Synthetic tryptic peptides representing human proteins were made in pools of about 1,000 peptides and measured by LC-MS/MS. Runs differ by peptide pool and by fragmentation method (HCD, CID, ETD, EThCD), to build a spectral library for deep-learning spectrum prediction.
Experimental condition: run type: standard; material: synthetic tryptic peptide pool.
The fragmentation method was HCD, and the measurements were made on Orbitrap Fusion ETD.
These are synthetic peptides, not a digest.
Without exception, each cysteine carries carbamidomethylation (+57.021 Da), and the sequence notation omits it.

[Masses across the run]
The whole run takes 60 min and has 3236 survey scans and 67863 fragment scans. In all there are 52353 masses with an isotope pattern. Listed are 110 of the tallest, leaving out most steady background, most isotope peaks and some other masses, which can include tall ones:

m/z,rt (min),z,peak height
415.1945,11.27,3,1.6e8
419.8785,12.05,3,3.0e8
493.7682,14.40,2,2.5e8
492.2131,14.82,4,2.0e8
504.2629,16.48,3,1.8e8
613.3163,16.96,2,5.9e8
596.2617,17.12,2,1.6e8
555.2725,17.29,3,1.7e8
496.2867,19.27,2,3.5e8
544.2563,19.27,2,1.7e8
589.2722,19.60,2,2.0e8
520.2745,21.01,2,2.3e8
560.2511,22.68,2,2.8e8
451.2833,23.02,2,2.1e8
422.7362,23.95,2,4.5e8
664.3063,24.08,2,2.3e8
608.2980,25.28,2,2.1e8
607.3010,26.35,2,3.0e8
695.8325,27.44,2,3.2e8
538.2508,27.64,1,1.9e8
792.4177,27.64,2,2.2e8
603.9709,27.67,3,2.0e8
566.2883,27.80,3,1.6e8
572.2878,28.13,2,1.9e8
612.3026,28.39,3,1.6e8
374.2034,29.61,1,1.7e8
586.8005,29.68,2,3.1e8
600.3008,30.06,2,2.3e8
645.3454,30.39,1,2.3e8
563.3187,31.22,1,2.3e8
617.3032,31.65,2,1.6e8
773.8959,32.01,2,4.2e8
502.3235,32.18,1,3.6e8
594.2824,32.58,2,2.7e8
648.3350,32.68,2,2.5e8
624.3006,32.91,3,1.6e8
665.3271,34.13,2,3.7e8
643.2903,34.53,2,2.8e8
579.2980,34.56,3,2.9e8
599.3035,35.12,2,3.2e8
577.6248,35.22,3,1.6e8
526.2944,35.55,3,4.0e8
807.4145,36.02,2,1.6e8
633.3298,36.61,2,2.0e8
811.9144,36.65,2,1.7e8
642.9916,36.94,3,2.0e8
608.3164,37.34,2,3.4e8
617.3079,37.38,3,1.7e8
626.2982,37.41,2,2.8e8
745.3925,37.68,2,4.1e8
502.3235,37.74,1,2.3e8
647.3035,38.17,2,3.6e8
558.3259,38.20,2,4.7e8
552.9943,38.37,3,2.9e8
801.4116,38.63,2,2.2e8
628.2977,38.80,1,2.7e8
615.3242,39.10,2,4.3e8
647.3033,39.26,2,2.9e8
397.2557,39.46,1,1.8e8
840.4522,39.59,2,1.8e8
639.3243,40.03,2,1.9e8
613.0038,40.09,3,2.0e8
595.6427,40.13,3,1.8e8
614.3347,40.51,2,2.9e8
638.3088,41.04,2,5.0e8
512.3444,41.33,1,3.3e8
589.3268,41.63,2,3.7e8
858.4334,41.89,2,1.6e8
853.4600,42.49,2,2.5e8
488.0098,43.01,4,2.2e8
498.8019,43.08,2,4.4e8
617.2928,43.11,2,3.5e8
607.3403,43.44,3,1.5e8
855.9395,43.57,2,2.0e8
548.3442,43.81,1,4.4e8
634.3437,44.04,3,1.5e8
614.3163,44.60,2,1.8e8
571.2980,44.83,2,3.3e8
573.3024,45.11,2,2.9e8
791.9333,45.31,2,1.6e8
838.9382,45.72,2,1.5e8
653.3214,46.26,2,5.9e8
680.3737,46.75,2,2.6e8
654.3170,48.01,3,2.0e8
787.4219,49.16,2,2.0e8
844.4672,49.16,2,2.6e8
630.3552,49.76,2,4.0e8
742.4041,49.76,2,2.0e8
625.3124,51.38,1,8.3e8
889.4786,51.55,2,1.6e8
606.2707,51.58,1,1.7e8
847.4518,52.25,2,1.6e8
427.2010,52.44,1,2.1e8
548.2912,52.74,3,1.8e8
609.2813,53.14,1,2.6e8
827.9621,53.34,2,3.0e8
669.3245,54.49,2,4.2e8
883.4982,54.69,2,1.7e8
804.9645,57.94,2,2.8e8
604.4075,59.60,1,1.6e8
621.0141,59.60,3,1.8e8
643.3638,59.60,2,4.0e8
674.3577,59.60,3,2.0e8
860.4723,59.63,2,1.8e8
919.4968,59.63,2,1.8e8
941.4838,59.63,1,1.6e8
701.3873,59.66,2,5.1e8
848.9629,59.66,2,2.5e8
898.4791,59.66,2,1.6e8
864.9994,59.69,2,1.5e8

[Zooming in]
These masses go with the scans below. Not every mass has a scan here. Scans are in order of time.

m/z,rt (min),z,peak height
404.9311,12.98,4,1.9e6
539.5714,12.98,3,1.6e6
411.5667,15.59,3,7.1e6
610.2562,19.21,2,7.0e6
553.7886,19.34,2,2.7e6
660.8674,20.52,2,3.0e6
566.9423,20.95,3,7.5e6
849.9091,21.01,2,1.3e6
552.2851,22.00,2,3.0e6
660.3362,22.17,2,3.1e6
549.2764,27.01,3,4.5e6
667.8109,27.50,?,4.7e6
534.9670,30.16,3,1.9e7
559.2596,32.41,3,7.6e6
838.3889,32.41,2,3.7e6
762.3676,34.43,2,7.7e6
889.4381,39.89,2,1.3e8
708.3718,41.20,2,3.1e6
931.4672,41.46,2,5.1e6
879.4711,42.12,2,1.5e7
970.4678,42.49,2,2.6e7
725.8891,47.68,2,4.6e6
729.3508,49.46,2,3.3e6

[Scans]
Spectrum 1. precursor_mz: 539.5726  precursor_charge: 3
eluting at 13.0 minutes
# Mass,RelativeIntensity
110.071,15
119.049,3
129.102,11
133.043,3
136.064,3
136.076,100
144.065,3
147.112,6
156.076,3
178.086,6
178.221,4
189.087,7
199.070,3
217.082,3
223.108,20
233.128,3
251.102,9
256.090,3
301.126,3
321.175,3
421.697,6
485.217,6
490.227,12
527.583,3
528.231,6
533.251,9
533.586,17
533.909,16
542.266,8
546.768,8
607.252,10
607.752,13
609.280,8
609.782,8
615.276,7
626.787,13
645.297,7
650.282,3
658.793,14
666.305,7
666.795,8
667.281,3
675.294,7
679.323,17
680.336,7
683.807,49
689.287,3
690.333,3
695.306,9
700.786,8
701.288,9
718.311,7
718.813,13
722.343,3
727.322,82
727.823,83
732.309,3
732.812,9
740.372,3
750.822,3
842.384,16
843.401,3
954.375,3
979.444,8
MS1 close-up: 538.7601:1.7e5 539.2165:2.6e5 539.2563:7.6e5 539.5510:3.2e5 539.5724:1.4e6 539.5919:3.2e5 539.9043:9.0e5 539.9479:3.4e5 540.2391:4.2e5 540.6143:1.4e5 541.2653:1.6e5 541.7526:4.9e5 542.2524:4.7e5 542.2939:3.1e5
Assignment: YSNCLHYHERTH 99%
Assigned peaks:
156.076 → y1
542.266 → y4
679.323 → y5
842.384 → y6
421.697 → y6(2+)
979.444 → y7
490.227 → y7(2+)
546.768 → y8(2+)
626.787 → y9(2+)
683.807 → y10(2+)
727.322 → y11(2+)
485.217 → y11(3+)
251.102 → b2
675.294 → y10-NH3(2+)
718.311 → y11-H2O(2+)
718.813 → y11-NH3(2+)
223.108 → a2
301.126 → int. HY
110.071 → Imm-H
133.043 → Imm-C(cam)
136.076 → Imm-Y
680.336 → y5 M+1
727.823 → y11(2+) M+1
843.401 → y6 M+1

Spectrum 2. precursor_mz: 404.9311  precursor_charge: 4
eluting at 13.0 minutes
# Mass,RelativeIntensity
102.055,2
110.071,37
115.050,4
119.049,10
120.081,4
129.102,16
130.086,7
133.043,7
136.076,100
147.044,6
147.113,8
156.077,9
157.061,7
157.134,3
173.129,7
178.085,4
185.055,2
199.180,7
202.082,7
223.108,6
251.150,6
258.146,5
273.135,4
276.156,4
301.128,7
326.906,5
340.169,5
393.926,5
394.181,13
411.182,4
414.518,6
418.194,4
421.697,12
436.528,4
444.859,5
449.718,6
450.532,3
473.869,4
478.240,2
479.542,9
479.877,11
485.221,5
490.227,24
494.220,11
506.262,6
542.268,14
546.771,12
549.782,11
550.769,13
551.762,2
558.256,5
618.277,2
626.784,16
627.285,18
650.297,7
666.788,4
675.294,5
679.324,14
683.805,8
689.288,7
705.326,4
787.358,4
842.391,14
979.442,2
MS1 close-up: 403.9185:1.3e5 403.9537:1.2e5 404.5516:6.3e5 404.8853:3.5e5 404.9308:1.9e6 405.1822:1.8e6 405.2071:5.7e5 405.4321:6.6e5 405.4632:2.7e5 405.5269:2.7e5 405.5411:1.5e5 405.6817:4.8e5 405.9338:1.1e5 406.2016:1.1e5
The same neutral mass as scan 1, at another charge and at about the same time. Shared peaks include scan 1's y6, y6(2+), y7, y7(2+), y8(2+), y9(2+), y10(2+) and y11(3+).
Assignment: YSNCLHYHERTH 99%
Assigned peaks:
156.077 → y1
542.268 → y4
679.324 → y5
340.169 → y5(2+)
842.391 → y6
421.697 → y6(2+)
979.442 → y7
490.227 → y7(2+)
546.771 → y8(2+)
626.784 → y9(2+)
418.194 → y9(3+)
683.805 → y10(2+)
485.221 → y11(3+)
618.277 → y9-NH3(2+)
675.294 → y10-NH3(2+)
223.108 → a2
202.082 → int. SN
251.150 → int. LH
273.135 → int. HY-CO
301.128 → int. HY
411.182 → int. CLH
102.055 → Imm-E
110.071 → Imm-H
133.043 → Imm-C(cam)
136.076 → Imm-Y
627.285 → y9(2+) M+1

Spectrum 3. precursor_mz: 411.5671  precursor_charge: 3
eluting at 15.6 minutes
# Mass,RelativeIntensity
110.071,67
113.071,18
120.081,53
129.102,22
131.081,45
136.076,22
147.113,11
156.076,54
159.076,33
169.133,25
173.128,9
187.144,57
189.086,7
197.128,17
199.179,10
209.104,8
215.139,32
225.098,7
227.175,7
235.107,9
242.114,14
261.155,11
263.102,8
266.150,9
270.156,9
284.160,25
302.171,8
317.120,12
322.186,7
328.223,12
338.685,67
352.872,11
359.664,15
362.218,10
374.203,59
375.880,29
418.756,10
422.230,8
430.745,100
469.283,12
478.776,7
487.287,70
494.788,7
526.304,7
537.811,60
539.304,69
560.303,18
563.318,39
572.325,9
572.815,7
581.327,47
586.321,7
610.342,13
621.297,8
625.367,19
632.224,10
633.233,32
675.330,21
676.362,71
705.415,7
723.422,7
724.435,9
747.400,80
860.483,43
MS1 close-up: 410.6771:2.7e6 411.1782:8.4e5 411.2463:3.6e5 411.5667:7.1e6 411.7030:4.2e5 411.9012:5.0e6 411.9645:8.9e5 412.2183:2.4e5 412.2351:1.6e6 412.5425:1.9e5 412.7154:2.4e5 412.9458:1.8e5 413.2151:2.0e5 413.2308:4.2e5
Assignment: ASTLLAHQRVH 99%
Assigned peaks:
156.076 → y1
539.304 → y4
270.156 → y4(2+)
676.362 → y5
338.685 → y5(2+)
747.400 → y6
374.203 → y6(2+)
860.483 → y7
430.745 → y7(2+)
487.287 → y8(2+)
537.811 → y9(2+)
581.327 → y10(2+)
159.076 → b2
422.230 → y7-NH3(2+)
478.776 → y8-NH3(2+)
572.325 → y10-H2O(2+)
572.815 → y10-NH3(2+)
242.114 → b3-H2O
131.081 → a2
187.144 → int. TL-CO
189.086 → int. ST
197.128 → int. TL-H2O
199.179 → int. LL-CO
209.104 → int. AH
215.139 → int. TL
227.175 → int. LL
284.160 → int. STL-H2O
302.171 → int. STL
322.186 → int. LAH
328.223 → int. TLL
110.071 → Imm-H

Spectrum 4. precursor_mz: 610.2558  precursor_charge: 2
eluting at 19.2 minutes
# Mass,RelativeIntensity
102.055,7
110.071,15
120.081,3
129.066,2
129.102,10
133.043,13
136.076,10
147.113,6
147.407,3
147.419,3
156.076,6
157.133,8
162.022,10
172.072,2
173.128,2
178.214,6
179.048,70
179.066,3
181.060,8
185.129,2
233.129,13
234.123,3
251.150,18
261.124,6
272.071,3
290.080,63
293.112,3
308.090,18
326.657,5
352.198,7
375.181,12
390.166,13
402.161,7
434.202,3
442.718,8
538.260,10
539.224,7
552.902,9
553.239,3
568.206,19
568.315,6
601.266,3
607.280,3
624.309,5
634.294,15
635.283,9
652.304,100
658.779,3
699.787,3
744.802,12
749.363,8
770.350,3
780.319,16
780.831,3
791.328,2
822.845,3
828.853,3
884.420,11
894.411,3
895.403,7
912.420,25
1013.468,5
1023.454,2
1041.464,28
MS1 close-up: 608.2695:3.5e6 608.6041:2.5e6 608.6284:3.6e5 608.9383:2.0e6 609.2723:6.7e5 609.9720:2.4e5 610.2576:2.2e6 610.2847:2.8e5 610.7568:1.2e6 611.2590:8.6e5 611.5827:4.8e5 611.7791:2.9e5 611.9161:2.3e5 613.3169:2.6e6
Assignment: IHTGENPYEC 99%
Assigned peaks:
179.048 → y1
308.090 → y2
568.206 → y4
251.150 → b2
352.198 → b3
538.260 → b5
652.304 → b6
326.657 → b6(2+)
749.363 → b7
375.181 → b7(2+)
912.420 → b8
1041.464 → b9
290.080 → y2-H2O
634.294 → b6-H2O
635.283 → b6-NH3
894.411 → b8-H2O
1023.454 → b9-H2O
624.309 → a6
884.420 → a8
1013.468 → a9
233.129 → int. PY-CO
261.124 → int. PY
293.112 → int. YE
390.166 → int. PYE
402.161 → int. TGEN
102.055 → Imm-E
110.071 → Imm-H
133.043 → Imm-C(cam)
136.076 → Imm-Y

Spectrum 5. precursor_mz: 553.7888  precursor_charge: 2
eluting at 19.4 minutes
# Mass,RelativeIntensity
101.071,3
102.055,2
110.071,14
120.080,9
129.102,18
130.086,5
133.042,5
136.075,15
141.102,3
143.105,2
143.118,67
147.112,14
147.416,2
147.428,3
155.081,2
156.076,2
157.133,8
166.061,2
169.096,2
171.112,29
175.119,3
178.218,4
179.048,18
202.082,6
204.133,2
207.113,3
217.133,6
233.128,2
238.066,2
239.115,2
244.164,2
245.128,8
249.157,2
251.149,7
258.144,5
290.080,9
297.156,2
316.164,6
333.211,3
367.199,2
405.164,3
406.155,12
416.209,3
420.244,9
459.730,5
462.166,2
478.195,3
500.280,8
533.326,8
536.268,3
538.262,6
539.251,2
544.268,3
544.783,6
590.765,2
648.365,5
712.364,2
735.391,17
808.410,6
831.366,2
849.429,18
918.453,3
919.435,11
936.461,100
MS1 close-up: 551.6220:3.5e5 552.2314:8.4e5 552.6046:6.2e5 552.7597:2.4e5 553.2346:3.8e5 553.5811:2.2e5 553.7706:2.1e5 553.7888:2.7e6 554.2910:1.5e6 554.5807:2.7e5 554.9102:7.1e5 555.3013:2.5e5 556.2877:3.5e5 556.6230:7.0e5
Assignment: AVSNSDLSSVK 99%
Assigned peaks:
147.112 → y1
333.211 → y3
420.244 → y4
533.326 → y5
735.391 → y7
849.429 → y8
936.461 → y9
171.112 → b2
258.144 → b3
129.102 → y1-H2O
130.086 → y1-NH3
316.164 → y6-NH3(2+)
416.209 → y8-H2O(2+)
918.453 → y9-H2O
919.435 → y9-NH3
459.730 → y9-H2O(2+)
143.118 → a2
544.783 → precursor-H2O(2+)
202.082 → int. SN

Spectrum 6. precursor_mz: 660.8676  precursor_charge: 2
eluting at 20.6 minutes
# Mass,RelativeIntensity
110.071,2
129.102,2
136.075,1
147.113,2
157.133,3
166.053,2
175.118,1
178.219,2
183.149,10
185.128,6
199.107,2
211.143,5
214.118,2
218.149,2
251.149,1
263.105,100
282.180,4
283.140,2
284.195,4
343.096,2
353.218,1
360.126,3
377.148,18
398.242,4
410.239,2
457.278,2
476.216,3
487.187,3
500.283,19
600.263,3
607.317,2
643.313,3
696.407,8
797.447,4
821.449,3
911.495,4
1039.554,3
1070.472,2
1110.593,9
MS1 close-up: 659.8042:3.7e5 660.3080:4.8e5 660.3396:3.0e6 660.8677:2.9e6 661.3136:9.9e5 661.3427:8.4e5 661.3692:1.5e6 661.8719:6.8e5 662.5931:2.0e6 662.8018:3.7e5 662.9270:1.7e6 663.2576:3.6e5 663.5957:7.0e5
Assignment: PIAQNTPVPGQAK 99%
Assigned peaks:
147.113 → y1
218.149 → y2
500.283 → y5
696.407 → y7
797.447 → y8
911.495 → y9
1039.554 → y10
1110.593 → y11
211.143 → b2
282.180 → b3
410.239 → b4
821.449 → b8
129.102 → y1-H2O
607.317 → b6-H2O
183.149 → a2
283.140 → int. PGQ

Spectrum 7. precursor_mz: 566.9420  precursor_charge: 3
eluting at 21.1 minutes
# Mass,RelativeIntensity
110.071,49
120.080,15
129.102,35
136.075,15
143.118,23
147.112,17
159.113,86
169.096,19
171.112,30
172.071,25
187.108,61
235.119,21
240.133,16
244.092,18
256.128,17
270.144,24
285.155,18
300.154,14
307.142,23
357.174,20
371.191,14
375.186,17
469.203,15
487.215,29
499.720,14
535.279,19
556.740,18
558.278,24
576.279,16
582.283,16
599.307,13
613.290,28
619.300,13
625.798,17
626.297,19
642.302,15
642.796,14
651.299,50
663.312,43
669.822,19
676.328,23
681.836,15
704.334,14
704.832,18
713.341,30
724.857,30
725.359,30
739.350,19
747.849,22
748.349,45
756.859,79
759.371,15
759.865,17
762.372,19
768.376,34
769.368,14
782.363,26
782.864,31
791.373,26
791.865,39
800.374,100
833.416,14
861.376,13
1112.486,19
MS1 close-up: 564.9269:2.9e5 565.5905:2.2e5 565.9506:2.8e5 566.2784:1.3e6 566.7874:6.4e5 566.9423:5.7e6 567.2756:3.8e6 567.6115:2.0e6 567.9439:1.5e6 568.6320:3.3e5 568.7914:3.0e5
Assignment: VSSSLINHQM(ox)VHTTE 99%
Assigned peaks:
487.215 → y4
861.376 → y7
499.720 → y8(2+)
1112.486 → y9
556.740 → y9(2+)
613.290 → y10(2+)
669.822 → y11(2+)
713.341 → y12(2+)
756.859 → y13(2+)
800.374 → y14(2+)
187.108 → b2
469.203 → y4-H2O
704.334 → y12-H2O(2+)
704.832 → y12-NH3(2+)
724.857 → y13-CH4SO(2+)
747.849 → y13-H2O(2+)
748.349 → y13-NH3(2+)
768.376 → y14-CH4SO(2+)
791.373 → y14-H2O(2+)
791.865 → y14-NH3(2+)
169.096 → b2-H2O
256.128 → b3-H2O
159.113 → a2
375.186 → int. SSSL
110.071 → Imm-H
725.359 → y13-CH4SO(2+) M+1

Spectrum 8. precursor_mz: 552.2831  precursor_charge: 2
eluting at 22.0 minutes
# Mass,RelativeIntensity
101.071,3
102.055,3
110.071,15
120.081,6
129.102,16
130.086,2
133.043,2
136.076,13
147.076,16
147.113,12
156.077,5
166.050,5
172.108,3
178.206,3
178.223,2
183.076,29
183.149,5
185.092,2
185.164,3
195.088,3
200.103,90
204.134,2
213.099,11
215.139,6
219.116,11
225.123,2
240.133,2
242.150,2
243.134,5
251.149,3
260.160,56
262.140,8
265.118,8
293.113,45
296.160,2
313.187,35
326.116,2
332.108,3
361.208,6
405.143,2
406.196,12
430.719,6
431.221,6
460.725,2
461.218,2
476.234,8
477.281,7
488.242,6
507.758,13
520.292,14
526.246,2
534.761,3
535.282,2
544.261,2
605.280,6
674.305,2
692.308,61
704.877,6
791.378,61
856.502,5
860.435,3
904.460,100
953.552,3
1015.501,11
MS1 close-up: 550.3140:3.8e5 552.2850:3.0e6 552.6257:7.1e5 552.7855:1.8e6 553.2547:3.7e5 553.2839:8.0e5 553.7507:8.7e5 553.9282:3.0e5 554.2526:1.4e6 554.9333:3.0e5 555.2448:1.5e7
Assignment: AQLVSEDVDK 99%
Assigned peaks:
147.113 → y1
262.140 → y2
361.208 → y3
476.234 → y4
605.280 → y5
692.308 → y6
791.378 → y7
904.460 → y8
200.103 → b2
313.187 → b3
129.102 → y1-H2O
130.086 → y1-NH3
674.305 → y6-H2O
1015.501 → y9-NH3
507.758 → y9-H2O(2+)
183.076 → b2-NH3
296.160 → b3-NH3
172.108 → a2
242.150 → int. QL
332.108 → int. SED
101.071 → Imm-Q
102.055 → Imm-E

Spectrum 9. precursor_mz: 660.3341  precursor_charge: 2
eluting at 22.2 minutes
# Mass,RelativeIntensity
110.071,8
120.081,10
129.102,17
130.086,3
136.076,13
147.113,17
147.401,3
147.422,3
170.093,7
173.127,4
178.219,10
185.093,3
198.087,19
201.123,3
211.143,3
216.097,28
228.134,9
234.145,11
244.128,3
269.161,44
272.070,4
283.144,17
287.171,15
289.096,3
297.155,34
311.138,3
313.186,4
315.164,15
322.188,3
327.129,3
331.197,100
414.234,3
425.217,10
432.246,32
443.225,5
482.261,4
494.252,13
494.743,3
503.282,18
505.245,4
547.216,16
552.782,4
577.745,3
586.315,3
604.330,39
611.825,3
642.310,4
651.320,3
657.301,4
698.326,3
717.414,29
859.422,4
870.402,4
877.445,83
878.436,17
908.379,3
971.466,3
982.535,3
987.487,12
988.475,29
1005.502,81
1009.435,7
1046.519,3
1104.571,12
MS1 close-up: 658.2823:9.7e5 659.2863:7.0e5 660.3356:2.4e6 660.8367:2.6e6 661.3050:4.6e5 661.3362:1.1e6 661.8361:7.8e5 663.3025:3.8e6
Assignment: TVNQCLTATPSK 99%
Assigned peaks:
147.113 → y1
234.145 → y2
331.197 → y3
432.246 → y4
503.282 → y5
604.330 → y6
717.414 → y7
877.445 → y8
1005.502 → y9
201.123 → b2
315.164 → b3
443.225 → b4
129.102 → y1-H2O
130.086 → y1-NH3
313.186 → y3-H2O
414.234 → y4-H2O
586.315 → y6-H2O
987.487 → y9-H2O
988.475 → y9-NH3
494.252 → y9-H2O(2+)
494.743 → y9-NH3(2+)
297.155 → b3-H2O
425.217 → b4-H2O
698.326 → b6-H2O
971.466 → b9-H2O
173.127 → a2
287.171 → a3
185.093 → int. PS
289.096 → int. QC
878.436 → y8 M+1

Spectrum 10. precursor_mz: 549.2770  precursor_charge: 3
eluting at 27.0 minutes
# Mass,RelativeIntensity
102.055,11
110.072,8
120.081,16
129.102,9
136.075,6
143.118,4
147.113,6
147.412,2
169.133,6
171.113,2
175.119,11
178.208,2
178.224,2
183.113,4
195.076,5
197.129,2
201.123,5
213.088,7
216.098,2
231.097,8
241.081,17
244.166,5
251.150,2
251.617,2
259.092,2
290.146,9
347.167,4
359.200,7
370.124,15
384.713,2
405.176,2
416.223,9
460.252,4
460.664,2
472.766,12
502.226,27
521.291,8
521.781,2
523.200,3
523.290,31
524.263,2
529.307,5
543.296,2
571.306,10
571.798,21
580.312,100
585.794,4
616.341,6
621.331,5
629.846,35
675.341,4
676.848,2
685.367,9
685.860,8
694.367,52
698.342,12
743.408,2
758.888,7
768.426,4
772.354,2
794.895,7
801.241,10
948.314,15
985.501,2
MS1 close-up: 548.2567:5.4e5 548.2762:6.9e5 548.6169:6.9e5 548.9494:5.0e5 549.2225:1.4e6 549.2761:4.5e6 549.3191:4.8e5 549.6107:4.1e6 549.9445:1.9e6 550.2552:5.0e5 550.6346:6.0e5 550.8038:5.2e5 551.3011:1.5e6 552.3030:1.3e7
Assignment: EEEVNTLRSQLGDR 99%
Assigned peaks:
175.119 → y1
290.146 → y2
347.167 → y3
460.252 → y4
675.341 → y6
416.223 → y7(2+)
472.766 → y8(2+)
523.290 → y9(2+)
580.312 → y10(2+)
629.846 → y11(2+)
694.367 → y12(2+)
758.888 → y13(2+)
259.092 → b2
571.306 → y10-H2O(2+)
571.798 → y10-NH3(2+)
621.331 → y11-NH3(2+)
685.367 → y12-H2O(2+)
685.860 → y12-NH3(2+)
241.081 → b2-H2O
370.124 → b3-H2O
102.055 → a1
231.097 → a2
143.118 → int. LG-CO
171.113 → int. LG
216.098 → int. NT

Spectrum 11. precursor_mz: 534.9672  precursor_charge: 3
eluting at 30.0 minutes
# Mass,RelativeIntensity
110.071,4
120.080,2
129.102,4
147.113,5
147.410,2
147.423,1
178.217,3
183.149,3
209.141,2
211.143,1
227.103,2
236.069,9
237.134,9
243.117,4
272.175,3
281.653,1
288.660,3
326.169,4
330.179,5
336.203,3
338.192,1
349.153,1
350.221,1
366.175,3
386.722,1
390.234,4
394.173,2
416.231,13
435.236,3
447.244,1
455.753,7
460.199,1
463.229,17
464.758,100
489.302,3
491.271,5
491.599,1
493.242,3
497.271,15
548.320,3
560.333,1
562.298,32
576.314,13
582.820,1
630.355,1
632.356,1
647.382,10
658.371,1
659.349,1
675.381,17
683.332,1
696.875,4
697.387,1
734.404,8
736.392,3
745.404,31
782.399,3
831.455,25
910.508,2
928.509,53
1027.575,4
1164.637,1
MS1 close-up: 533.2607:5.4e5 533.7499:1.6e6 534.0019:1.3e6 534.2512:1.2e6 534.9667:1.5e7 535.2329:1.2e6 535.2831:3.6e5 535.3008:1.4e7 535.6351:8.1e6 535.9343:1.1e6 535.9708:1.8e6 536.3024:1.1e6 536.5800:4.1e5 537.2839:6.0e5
Assignment: IPEVHVPPSSAVSGVK 99%
Assigned peaks:
147.113 → y1
390.234 → y4
489.302 → y5
560.333 → y6
734.404 → y8
831.455 → y9
416.231 → y9(2+)
928.509 → y10
464.758 → y10(2+)
1027.575 → y11
1164.637 → y12
582.820 → y12(2+)
632.356 → y13(2+)
696.875 → y14(2+)
745.404 → y15(2+)
497.271 → y15(3+)
211.143 → b2
576.314 → b5
288.660 → b5(2+)
675.381 → b6
338.192 → b6(2+)
386.722 → b7(2+)
129.102 → y1-H2O
455.753 → y10-H2O(2+)
736.392 → y15-H2O(2+)
183.149 → a2
548.320 → a5
647.382 → a6
209.141 → int. VH-CO
227.103 → int. PE
237.134 → int. VH
326.169 → int. PEV
336.203 → int. VHV
366.175 → int. EVH
463.229 → int. PEVH
562.298 → int. PEVHV
659.349 → int. PEVHVP
110.071 → Imm-H
697.387 → y14(2+) M+1

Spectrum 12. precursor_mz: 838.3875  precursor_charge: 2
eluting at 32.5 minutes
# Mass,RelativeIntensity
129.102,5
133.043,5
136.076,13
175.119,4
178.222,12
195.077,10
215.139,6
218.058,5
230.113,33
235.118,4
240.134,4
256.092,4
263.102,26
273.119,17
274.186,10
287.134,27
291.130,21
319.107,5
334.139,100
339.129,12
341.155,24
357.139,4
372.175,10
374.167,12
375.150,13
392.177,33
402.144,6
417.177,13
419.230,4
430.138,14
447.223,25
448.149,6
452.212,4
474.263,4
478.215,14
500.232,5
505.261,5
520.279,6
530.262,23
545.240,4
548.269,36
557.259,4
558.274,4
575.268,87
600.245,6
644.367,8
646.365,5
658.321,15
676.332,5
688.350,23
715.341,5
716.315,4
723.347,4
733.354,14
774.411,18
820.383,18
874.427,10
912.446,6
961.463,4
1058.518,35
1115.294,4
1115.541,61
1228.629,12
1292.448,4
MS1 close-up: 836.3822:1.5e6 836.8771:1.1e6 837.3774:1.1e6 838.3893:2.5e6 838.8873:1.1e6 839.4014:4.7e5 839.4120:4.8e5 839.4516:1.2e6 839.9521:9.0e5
Assignment: ETGCLGPSWLPHHQG 99%
Assigned peaks:
341.155 → y3
478.215 → y4
575.268 → y5
688.350 → y6
874.427 → y7
961.463 → y8
1058.518 → y9
1115.541 → y10
558.274 → y10(2+)
1228.629 → y11
723.347 → y13(2+)
448.149 → b4
430.138 → b4-H2O
600.245 → b6-H2O
319.107 → int. TGC
372.175 → int. PHH
500.232 → int. PHHQ
133.043 → Imm-C(cam)

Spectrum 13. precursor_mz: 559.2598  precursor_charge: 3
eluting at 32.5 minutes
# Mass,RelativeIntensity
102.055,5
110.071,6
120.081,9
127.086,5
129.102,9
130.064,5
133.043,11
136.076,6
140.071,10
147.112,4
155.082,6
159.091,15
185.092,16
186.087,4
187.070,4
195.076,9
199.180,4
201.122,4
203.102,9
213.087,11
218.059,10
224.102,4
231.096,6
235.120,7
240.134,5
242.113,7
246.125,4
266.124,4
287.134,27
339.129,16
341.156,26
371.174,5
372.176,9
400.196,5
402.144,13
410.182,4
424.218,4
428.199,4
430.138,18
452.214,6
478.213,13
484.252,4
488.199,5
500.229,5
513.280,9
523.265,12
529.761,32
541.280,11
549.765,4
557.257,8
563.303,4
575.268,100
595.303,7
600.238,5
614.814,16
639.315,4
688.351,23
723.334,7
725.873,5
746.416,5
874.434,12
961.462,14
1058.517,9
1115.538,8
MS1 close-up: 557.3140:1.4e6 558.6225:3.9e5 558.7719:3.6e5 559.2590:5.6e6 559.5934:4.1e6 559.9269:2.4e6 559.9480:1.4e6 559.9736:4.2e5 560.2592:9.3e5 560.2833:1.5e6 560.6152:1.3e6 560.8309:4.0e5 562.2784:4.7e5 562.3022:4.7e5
The same neutral mass as scan 12, in a different charge state and at about the same time. Recurring here: scan 12's y4, y5, y6, y7, y8, y9, y10 and y13(2+).
Assignment: ETGCLGPSWLPHHQG 99%
Assigned peaks:
341.156 → y3
478.213 → y4
575.268 → y5
688.351 → y6
874.434 → y7
961.462 → y8
1058.517 → y9
529.761 → y9(2+)
1115.538 → y10
614.814 → y11(2+)
723.334 → y13(2+)
231.096 → b2
186.087 → y2-H2O
187.070 → y2-NH3
549.765 → y10-NH3(2+)
213.087 → b2-H2O
430.138 → b4-H2O
600.238 → b6-H2O
102.055 → a1
203.102 → a2
127.086 → int. GP-CO
155.082 → int. GP
185.092 → int. PS
218.059 → int. GC
224.102 → int. GPS-H2O
235.120 → int. PH
242.113 → int. GPS
266.124 → int. HQ
371.174 → int. PSW
372.176 → int. PHH
428.199 → int. CLGP
484.252 → int. PSWL
500.229 → int. PHHQ
110.071 → Imm-H
133.043 → Imm-C(cam)
159.091 → Imm-W

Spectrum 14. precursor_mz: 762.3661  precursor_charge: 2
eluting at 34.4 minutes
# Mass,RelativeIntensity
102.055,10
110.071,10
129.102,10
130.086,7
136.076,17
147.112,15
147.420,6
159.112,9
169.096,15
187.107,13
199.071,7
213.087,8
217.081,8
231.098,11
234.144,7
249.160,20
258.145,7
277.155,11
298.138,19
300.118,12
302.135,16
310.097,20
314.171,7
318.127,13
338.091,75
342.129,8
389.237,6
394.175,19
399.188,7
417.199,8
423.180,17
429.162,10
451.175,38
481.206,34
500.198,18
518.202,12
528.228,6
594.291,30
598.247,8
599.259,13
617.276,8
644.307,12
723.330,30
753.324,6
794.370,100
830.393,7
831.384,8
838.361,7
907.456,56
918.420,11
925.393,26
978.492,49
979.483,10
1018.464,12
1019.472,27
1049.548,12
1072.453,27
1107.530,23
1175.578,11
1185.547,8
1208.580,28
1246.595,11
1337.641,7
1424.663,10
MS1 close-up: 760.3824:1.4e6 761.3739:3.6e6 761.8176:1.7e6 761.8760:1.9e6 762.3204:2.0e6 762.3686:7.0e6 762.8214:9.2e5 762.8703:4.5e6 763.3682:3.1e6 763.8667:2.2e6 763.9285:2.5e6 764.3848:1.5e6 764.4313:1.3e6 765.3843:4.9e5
Assignment: VSETEAIAELSCSK 99%
Assigned peaks:
147.112 → y1
234.144 → y2
394.175 → y3
481.206 → y4
594.291 → y5
723.330 → y6
794.370 → y7
907.456 → y8
978.492 → y9
1107.530 → y10
1208.580 → y11
1424.663 → y13
187.107 → b2
417.199 → b4
617.276 → b6
129.102 → y1-H2O
130.086 → y1-NH3
169.096 → b2-H2O
298.138 → b3-H2O
399.188 → b4-H2O
528.228 → b5-H2O
599.259 → b6-H2O
159.112 → a2
199.071 → int. SE-H2O
213.087 → int. ET-H2O
217.081 → int. SE
231.098 → int. ET
300.118 → int. SET-H2O
302.135 → int. TEA
314.171 → int. EAI
318.127 → int. SET
102.055 → Imm-E
979.483 → y9 M+1

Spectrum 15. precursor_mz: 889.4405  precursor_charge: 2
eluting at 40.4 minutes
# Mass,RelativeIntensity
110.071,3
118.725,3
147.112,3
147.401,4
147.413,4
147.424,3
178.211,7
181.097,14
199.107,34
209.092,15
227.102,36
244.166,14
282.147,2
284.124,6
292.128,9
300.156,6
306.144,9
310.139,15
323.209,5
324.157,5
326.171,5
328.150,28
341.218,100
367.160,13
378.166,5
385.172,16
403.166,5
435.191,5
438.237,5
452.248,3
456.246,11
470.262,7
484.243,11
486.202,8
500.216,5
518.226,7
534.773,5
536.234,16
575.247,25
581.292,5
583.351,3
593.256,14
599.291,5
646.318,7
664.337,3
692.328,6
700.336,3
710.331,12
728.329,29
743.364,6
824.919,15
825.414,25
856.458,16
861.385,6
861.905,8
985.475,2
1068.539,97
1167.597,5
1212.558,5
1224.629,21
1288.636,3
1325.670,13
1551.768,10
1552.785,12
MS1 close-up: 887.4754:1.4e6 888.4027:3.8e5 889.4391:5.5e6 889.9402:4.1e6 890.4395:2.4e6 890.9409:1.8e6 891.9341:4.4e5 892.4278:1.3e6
Assignment: EPPETGVPDLCLEPPK 99%
Assigned peaks:
147.112 → y1
244.166 → y2
341.218 → y3
470.262 → y4
583.351 → y5
856.458 → y7
1068.539 → y9
534.773 → y9(2+)
1167.597 → y10
1224.629 → y11
1325.670 → y12
1551.768 → y14
824.919 → y15(2+)
227.102 → b2
324.157 → b3
710.331 → b7
323.209 → y3-H2O
452.248 → y4-H2O
209.092 → b2-H2O
306.144 → b3-H2O
435.191 → b4-H2O
536.234 → b5-H2O
593.256 → b6-H2O
692.328 → b7-H2O
199.107 → a2
310.139 → int. PET-H2O
326.171 → int. PDL
328.150 → int. PET
385.172 → int. PETG
403.166 → int. CLE
484.243 → int. PETGV
486.202 → int. PDLC
500.216 → int. CLEP
581.292 → int. PPETGV
599.291 → int. PDLCL
728.329 → int. PDLCLE
825.414 → y15(2+) M+1
1552.785 → y14 M+1

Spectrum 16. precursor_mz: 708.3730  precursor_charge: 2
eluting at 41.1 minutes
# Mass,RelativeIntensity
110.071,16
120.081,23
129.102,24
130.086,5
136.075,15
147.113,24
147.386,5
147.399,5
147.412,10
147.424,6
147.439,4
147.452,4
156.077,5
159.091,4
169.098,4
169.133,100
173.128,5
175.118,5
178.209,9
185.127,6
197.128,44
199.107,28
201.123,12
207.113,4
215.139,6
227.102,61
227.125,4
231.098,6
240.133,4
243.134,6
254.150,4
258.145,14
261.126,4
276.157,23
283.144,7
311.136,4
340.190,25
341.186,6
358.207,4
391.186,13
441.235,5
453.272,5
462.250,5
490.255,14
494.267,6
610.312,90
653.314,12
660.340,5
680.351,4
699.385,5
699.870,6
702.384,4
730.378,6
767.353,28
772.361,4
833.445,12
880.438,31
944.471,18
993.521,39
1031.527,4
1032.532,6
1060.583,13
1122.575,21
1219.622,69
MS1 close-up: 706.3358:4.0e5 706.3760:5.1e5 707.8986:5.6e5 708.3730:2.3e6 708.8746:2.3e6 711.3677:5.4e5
Assignment: PVPEIINYVDEK 99%
Assigned peaks:
147.113 → y1
276.157 → y2
391.186 → y3
490.255 → y4
653.314 → y5
767.353 → y6
880.438 → y7
993.521 → y8
1122.575 → y9
1219.622 → y10
610.312 → y10(2+)
197.128 → b2
129.102 → y1-H2O
130.086 → y1-NH3
258.145 → y2-H2O
169.133 → a2
699.870 → precursor-NH3(2+)
199.107 → int. PE-CO
215.139 → int. EI-CO
227.102 → int. PE
243.134 → int. EI
340.190 → int. PEI
453.272 → int. PEII
730.378 → int. PEIINY
136.075 → Imm-Y

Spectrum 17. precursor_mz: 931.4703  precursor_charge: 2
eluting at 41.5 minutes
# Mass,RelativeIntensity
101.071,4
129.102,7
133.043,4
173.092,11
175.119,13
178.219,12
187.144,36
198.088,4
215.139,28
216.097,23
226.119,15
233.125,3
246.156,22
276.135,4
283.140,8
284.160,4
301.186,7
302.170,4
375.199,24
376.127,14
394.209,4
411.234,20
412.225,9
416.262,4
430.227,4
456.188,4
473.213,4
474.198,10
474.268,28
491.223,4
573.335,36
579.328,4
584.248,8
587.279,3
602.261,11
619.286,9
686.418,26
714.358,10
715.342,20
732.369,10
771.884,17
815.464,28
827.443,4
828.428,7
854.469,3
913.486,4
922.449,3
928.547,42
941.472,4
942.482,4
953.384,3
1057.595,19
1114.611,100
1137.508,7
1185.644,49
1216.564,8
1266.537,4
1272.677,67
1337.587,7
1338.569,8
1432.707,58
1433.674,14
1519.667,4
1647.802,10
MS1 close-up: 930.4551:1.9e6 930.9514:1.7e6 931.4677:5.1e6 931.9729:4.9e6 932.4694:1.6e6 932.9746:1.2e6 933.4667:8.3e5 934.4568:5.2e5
Assignment: TLSQCSAGELEIVVEAR 99%
Assigned peaks:
175.119 → y1
246.156 → y2
375.199 → y3
474.268 → y4
573.335 → y5
686.418 → y6
815.464 → y7
928.547 → y8
1057.595 → y9
1114.611 → y10
1185.644 → y11
1272.677 → y12
1432.707 → y13
1647.802 → y15
215.139 → b2
302.170 → b3
430.227 → b4
771.884 → y14-H2O(2+)
284.160 → b3-H2O
412.225 → b4-H2O
187.144 → a2
198.088 → int. SQ-H2O
216.097 → int. SQ
376.127 → int. SQC
101.071 → Imm-Q
133.043 → Imm-C(cam)

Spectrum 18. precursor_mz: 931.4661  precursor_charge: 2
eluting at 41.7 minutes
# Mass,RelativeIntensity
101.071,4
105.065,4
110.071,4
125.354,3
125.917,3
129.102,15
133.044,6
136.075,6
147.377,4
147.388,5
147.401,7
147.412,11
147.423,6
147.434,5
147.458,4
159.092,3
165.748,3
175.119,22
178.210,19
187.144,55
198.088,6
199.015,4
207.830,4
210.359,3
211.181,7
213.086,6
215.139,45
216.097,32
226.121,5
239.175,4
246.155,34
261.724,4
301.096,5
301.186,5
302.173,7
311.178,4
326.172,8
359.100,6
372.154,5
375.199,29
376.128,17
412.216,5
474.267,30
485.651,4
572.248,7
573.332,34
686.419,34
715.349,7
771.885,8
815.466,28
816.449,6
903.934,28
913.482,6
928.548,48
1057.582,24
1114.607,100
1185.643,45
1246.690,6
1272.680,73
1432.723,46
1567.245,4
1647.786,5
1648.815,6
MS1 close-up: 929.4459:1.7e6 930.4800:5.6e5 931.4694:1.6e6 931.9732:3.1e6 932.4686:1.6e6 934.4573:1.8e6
Same precursor as scan 17 and at about the same time. Shared peaks include scan 17's y7, y8, y9, y10, y11, y12, y13 and y15.
Assignment: TLSQCSAGELEIVVEAR 99%
Assigned peaks:
175.119 → y1
246.155 → y2
375.199 → y3
474.267 → y4
573.332 → y5
686.419 → y6
815.466 → y7
928.548 → y8
1057.582 → y9
1114.607 → y10
1185.643 → y11
1272.680 → y12
1432.723 → y13
1647.786 → y15
215.139 → b2
302.173 → b3
771.885 → y14-H2O(2+)
412.216 → b4-H2O
572.248 → b5-H2O
187.144 → a2
198.088 → int. SQ-H2O
216.097 → int. SQ
376.128 → int. SQC
101.071 → Imm-Q
133.044 → Imm-C(cam)
1648.815 → y15 M+1

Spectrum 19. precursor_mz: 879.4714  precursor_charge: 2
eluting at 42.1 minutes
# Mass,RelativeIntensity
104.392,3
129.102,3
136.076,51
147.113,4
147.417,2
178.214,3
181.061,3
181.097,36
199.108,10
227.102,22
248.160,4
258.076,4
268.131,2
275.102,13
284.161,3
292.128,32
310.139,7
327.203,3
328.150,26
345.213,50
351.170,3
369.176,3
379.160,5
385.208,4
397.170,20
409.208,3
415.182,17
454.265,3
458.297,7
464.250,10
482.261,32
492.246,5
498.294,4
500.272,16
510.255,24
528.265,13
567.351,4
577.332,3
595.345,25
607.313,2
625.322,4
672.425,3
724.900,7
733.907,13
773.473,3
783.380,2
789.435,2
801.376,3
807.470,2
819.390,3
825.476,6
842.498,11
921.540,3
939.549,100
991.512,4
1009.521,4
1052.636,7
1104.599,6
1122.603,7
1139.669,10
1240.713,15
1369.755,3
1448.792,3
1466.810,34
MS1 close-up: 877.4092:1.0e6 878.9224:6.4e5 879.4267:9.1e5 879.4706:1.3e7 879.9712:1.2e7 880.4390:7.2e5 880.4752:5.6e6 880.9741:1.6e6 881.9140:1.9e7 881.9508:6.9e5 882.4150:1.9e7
Assignment: unidentified

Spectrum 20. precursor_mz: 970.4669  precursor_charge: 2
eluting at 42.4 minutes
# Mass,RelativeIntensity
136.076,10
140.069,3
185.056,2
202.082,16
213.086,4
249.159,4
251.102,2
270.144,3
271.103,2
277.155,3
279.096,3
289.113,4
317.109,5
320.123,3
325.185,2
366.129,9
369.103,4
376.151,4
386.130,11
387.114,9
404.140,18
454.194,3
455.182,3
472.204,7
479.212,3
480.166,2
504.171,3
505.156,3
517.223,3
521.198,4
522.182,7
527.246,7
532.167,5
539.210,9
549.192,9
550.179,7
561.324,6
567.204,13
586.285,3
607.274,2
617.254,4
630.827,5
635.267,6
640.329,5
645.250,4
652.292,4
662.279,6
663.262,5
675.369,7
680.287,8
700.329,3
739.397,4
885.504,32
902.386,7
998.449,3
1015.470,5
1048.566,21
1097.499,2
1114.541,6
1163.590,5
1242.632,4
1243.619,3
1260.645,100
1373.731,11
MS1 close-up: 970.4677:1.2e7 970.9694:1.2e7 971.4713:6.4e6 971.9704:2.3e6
Assignment: SNSDYLPDYPLNSDLVK 99%
Assigned peaks:
561.324 → y5
675.369 → y6
885.504 → y8
1048.566 → y9
1163.590 → y10
1260.645 → y11
630.827 → y11(2+)
1373.731 → y12
202.082 → b2
289.113 → b3
404.140 → b4
567.204 → b5
680.287 → b6
1242.632 → y11-H2O
1243.619 → y11-NH3
185.056 → b2-NH3
271.103 → b3-H2O
386.130 → b4-H2O
387.114 → b4-NH3
549.192 → b5-H2O
550.179 → b5-NH3
662.279 → b6-H2O
663.262 → b6-NH3
376.151 → a4
539.210 → a5
652.292 → a6
213.086 → int. PD
249.159 → int. YL-CO
251.102 → int. DY-CO
277.155 → int. YL
279.096 → int. DY
317.109 → int. NSD
325.185 → int. PLN
366.129 → int. SDY
479.212 → int. SDYL
480.166 → int. NSDY
527.246 → int. PLNSD
586.285 → int. PDYPL
640.329 → int. PLNSDL
700.329 → int. PDYPLN
136.076 → Imm-Y

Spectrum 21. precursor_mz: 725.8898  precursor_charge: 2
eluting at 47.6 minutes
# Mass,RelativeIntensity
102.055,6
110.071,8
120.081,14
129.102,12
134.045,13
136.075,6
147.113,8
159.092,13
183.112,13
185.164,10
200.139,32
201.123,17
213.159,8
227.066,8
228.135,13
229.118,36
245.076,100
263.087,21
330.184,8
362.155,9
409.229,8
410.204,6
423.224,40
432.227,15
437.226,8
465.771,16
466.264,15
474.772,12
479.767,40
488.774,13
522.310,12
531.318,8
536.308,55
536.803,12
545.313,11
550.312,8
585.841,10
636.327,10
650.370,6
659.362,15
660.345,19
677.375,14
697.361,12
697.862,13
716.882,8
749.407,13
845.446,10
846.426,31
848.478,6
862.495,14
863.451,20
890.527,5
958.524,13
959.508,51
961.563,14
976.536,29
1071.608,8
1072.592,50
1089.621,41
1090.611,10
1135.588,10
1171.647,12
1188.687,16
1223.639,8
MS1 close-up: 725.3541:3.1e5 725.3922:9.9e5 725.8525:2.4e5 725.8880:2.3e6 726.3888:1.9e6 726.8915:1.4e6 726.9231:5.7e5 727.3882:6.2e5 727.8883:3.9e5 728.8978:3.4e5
Assignment: QVAQLHWILVED 99%
Assigned peaks:
134.045 → y1
263.087 → y2
362.155 → y3
1223.639 → y10
228.135 → b2
677.375 → b6
863.451 → b7
432.227 → b7(2+)
976.536 → b8
488.774 → b8(2+)
1089.621 → b9
545.313 → b9(2+)
1188.687 → b10
245.076 → y2-H2O
1135.588 → y9-NH3
410.204 → b4-NH3
660.345 → b6-NH3
330.184 → b6-H2O(2+)
845.446 → b7-H2O
846.426 → b7-NH3
423.224 → b7-H2O(2+)
958.524 → b8-H2O
959.508 → b8-NH3
479.767 → b8-H2O(2+)
1071.608 → b9-H2O
1072.592 → b9-NH3
536.308 → b9-H2O(2+)
536.803 → b9-NH3(2+)
585.841 → b10-H2O(2+)
200.139 → a2
716.882 → precursor-H2O(2+)
185.164 → int. LV-CO
201.123 → int. VE-CO
213.159 → int. LV
229.118 → int. VE
437.226 → int. LHW
550.312 → int. LHWI
102.055 → Imm-E
110.071 → Imm-H
159.092 → Imm-W
1090.611 → b9 M+1

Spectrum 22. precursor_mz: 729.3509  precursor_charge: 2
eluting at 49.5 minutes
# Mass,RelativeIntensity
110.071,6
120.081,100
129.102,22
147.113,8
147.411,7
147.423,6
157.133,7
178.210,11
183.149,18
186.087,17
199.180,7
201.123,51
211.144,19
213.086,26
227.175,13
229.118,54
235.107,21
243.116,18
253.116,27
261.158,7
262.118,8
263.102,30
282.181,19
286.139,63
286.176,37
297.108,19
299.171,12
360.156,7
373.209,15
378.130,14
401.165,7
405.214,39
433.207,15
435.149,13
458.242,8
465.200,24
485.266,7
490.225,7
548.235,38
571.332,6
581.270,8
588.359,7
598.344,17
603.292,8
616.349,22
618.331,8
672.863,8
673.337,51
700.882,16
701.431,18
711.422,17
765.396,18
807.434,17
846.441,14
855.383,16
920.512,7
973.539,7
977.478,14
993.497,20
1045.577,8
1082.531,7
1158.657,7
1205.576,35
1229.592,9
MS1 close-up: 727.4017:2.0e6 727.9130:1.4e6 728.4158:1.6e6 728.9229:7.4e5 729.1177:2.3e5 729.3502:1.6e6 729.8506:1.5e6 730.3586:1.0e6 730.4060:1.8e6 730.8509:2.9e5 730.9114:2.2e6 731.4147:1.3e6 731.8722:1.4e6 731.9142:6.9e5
Assignment: VEFNLKDFPDFS 99%
Assigned peaks:
253.116 → y2
465.200 → y4
855.383 → y7
1082.531 → y9
1229.592 → y10
229.118 → b2
490.225 → b4
846.441 → b7
993.497 → b8
1205.576 → b10
235.107 → y2-H2O
201.123 → a2
360.156 → int. DFP
120.081 → Imm-F

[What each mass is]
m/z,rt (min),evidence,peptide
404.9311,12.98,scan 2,YSNCLHYHERTH
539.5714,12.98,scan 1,YSNCLHYHERTH
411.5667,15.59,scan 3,ASTLLAHQRVH
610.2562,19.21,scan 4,IHTGENPYEC
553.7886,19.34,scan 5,AVSNSDLSSVK
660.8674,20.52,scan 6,PIAQNTPVPGQAK
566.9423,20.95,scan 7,VSSSLINHQM(ox)VHTTE
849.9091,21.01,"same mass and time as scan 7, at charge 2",VSSSLINHQM(ox)VHTTE
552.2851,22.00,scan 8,AQLVSEDVDK
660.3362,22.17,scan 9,TVNQCLTATPSK
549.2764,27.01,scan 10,EEEVNTLRSQLGDR
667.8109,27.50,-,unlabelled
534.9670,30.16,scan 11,IPEVHVPPSSAVSGVK
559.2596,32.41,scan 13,ETGCLGPSWLPHHQG
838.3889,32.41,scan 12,ETGCLGPSWLPHHQG
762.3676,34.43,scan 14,VSETEAIAELSCSK
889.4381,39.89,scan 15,EPPETGVPDLCLEPPK
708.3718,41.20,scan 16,PVPEIINYVDEK
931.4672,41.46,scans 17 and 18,TLSQCSAGELEIVVEAR
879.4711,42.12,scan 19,unlabelled
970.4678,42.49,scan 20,SNSDYLPDYPLNSDLVK
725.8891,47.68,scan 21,QVAQLHWILVED
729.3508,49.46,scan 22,VEFNLKDFPDFS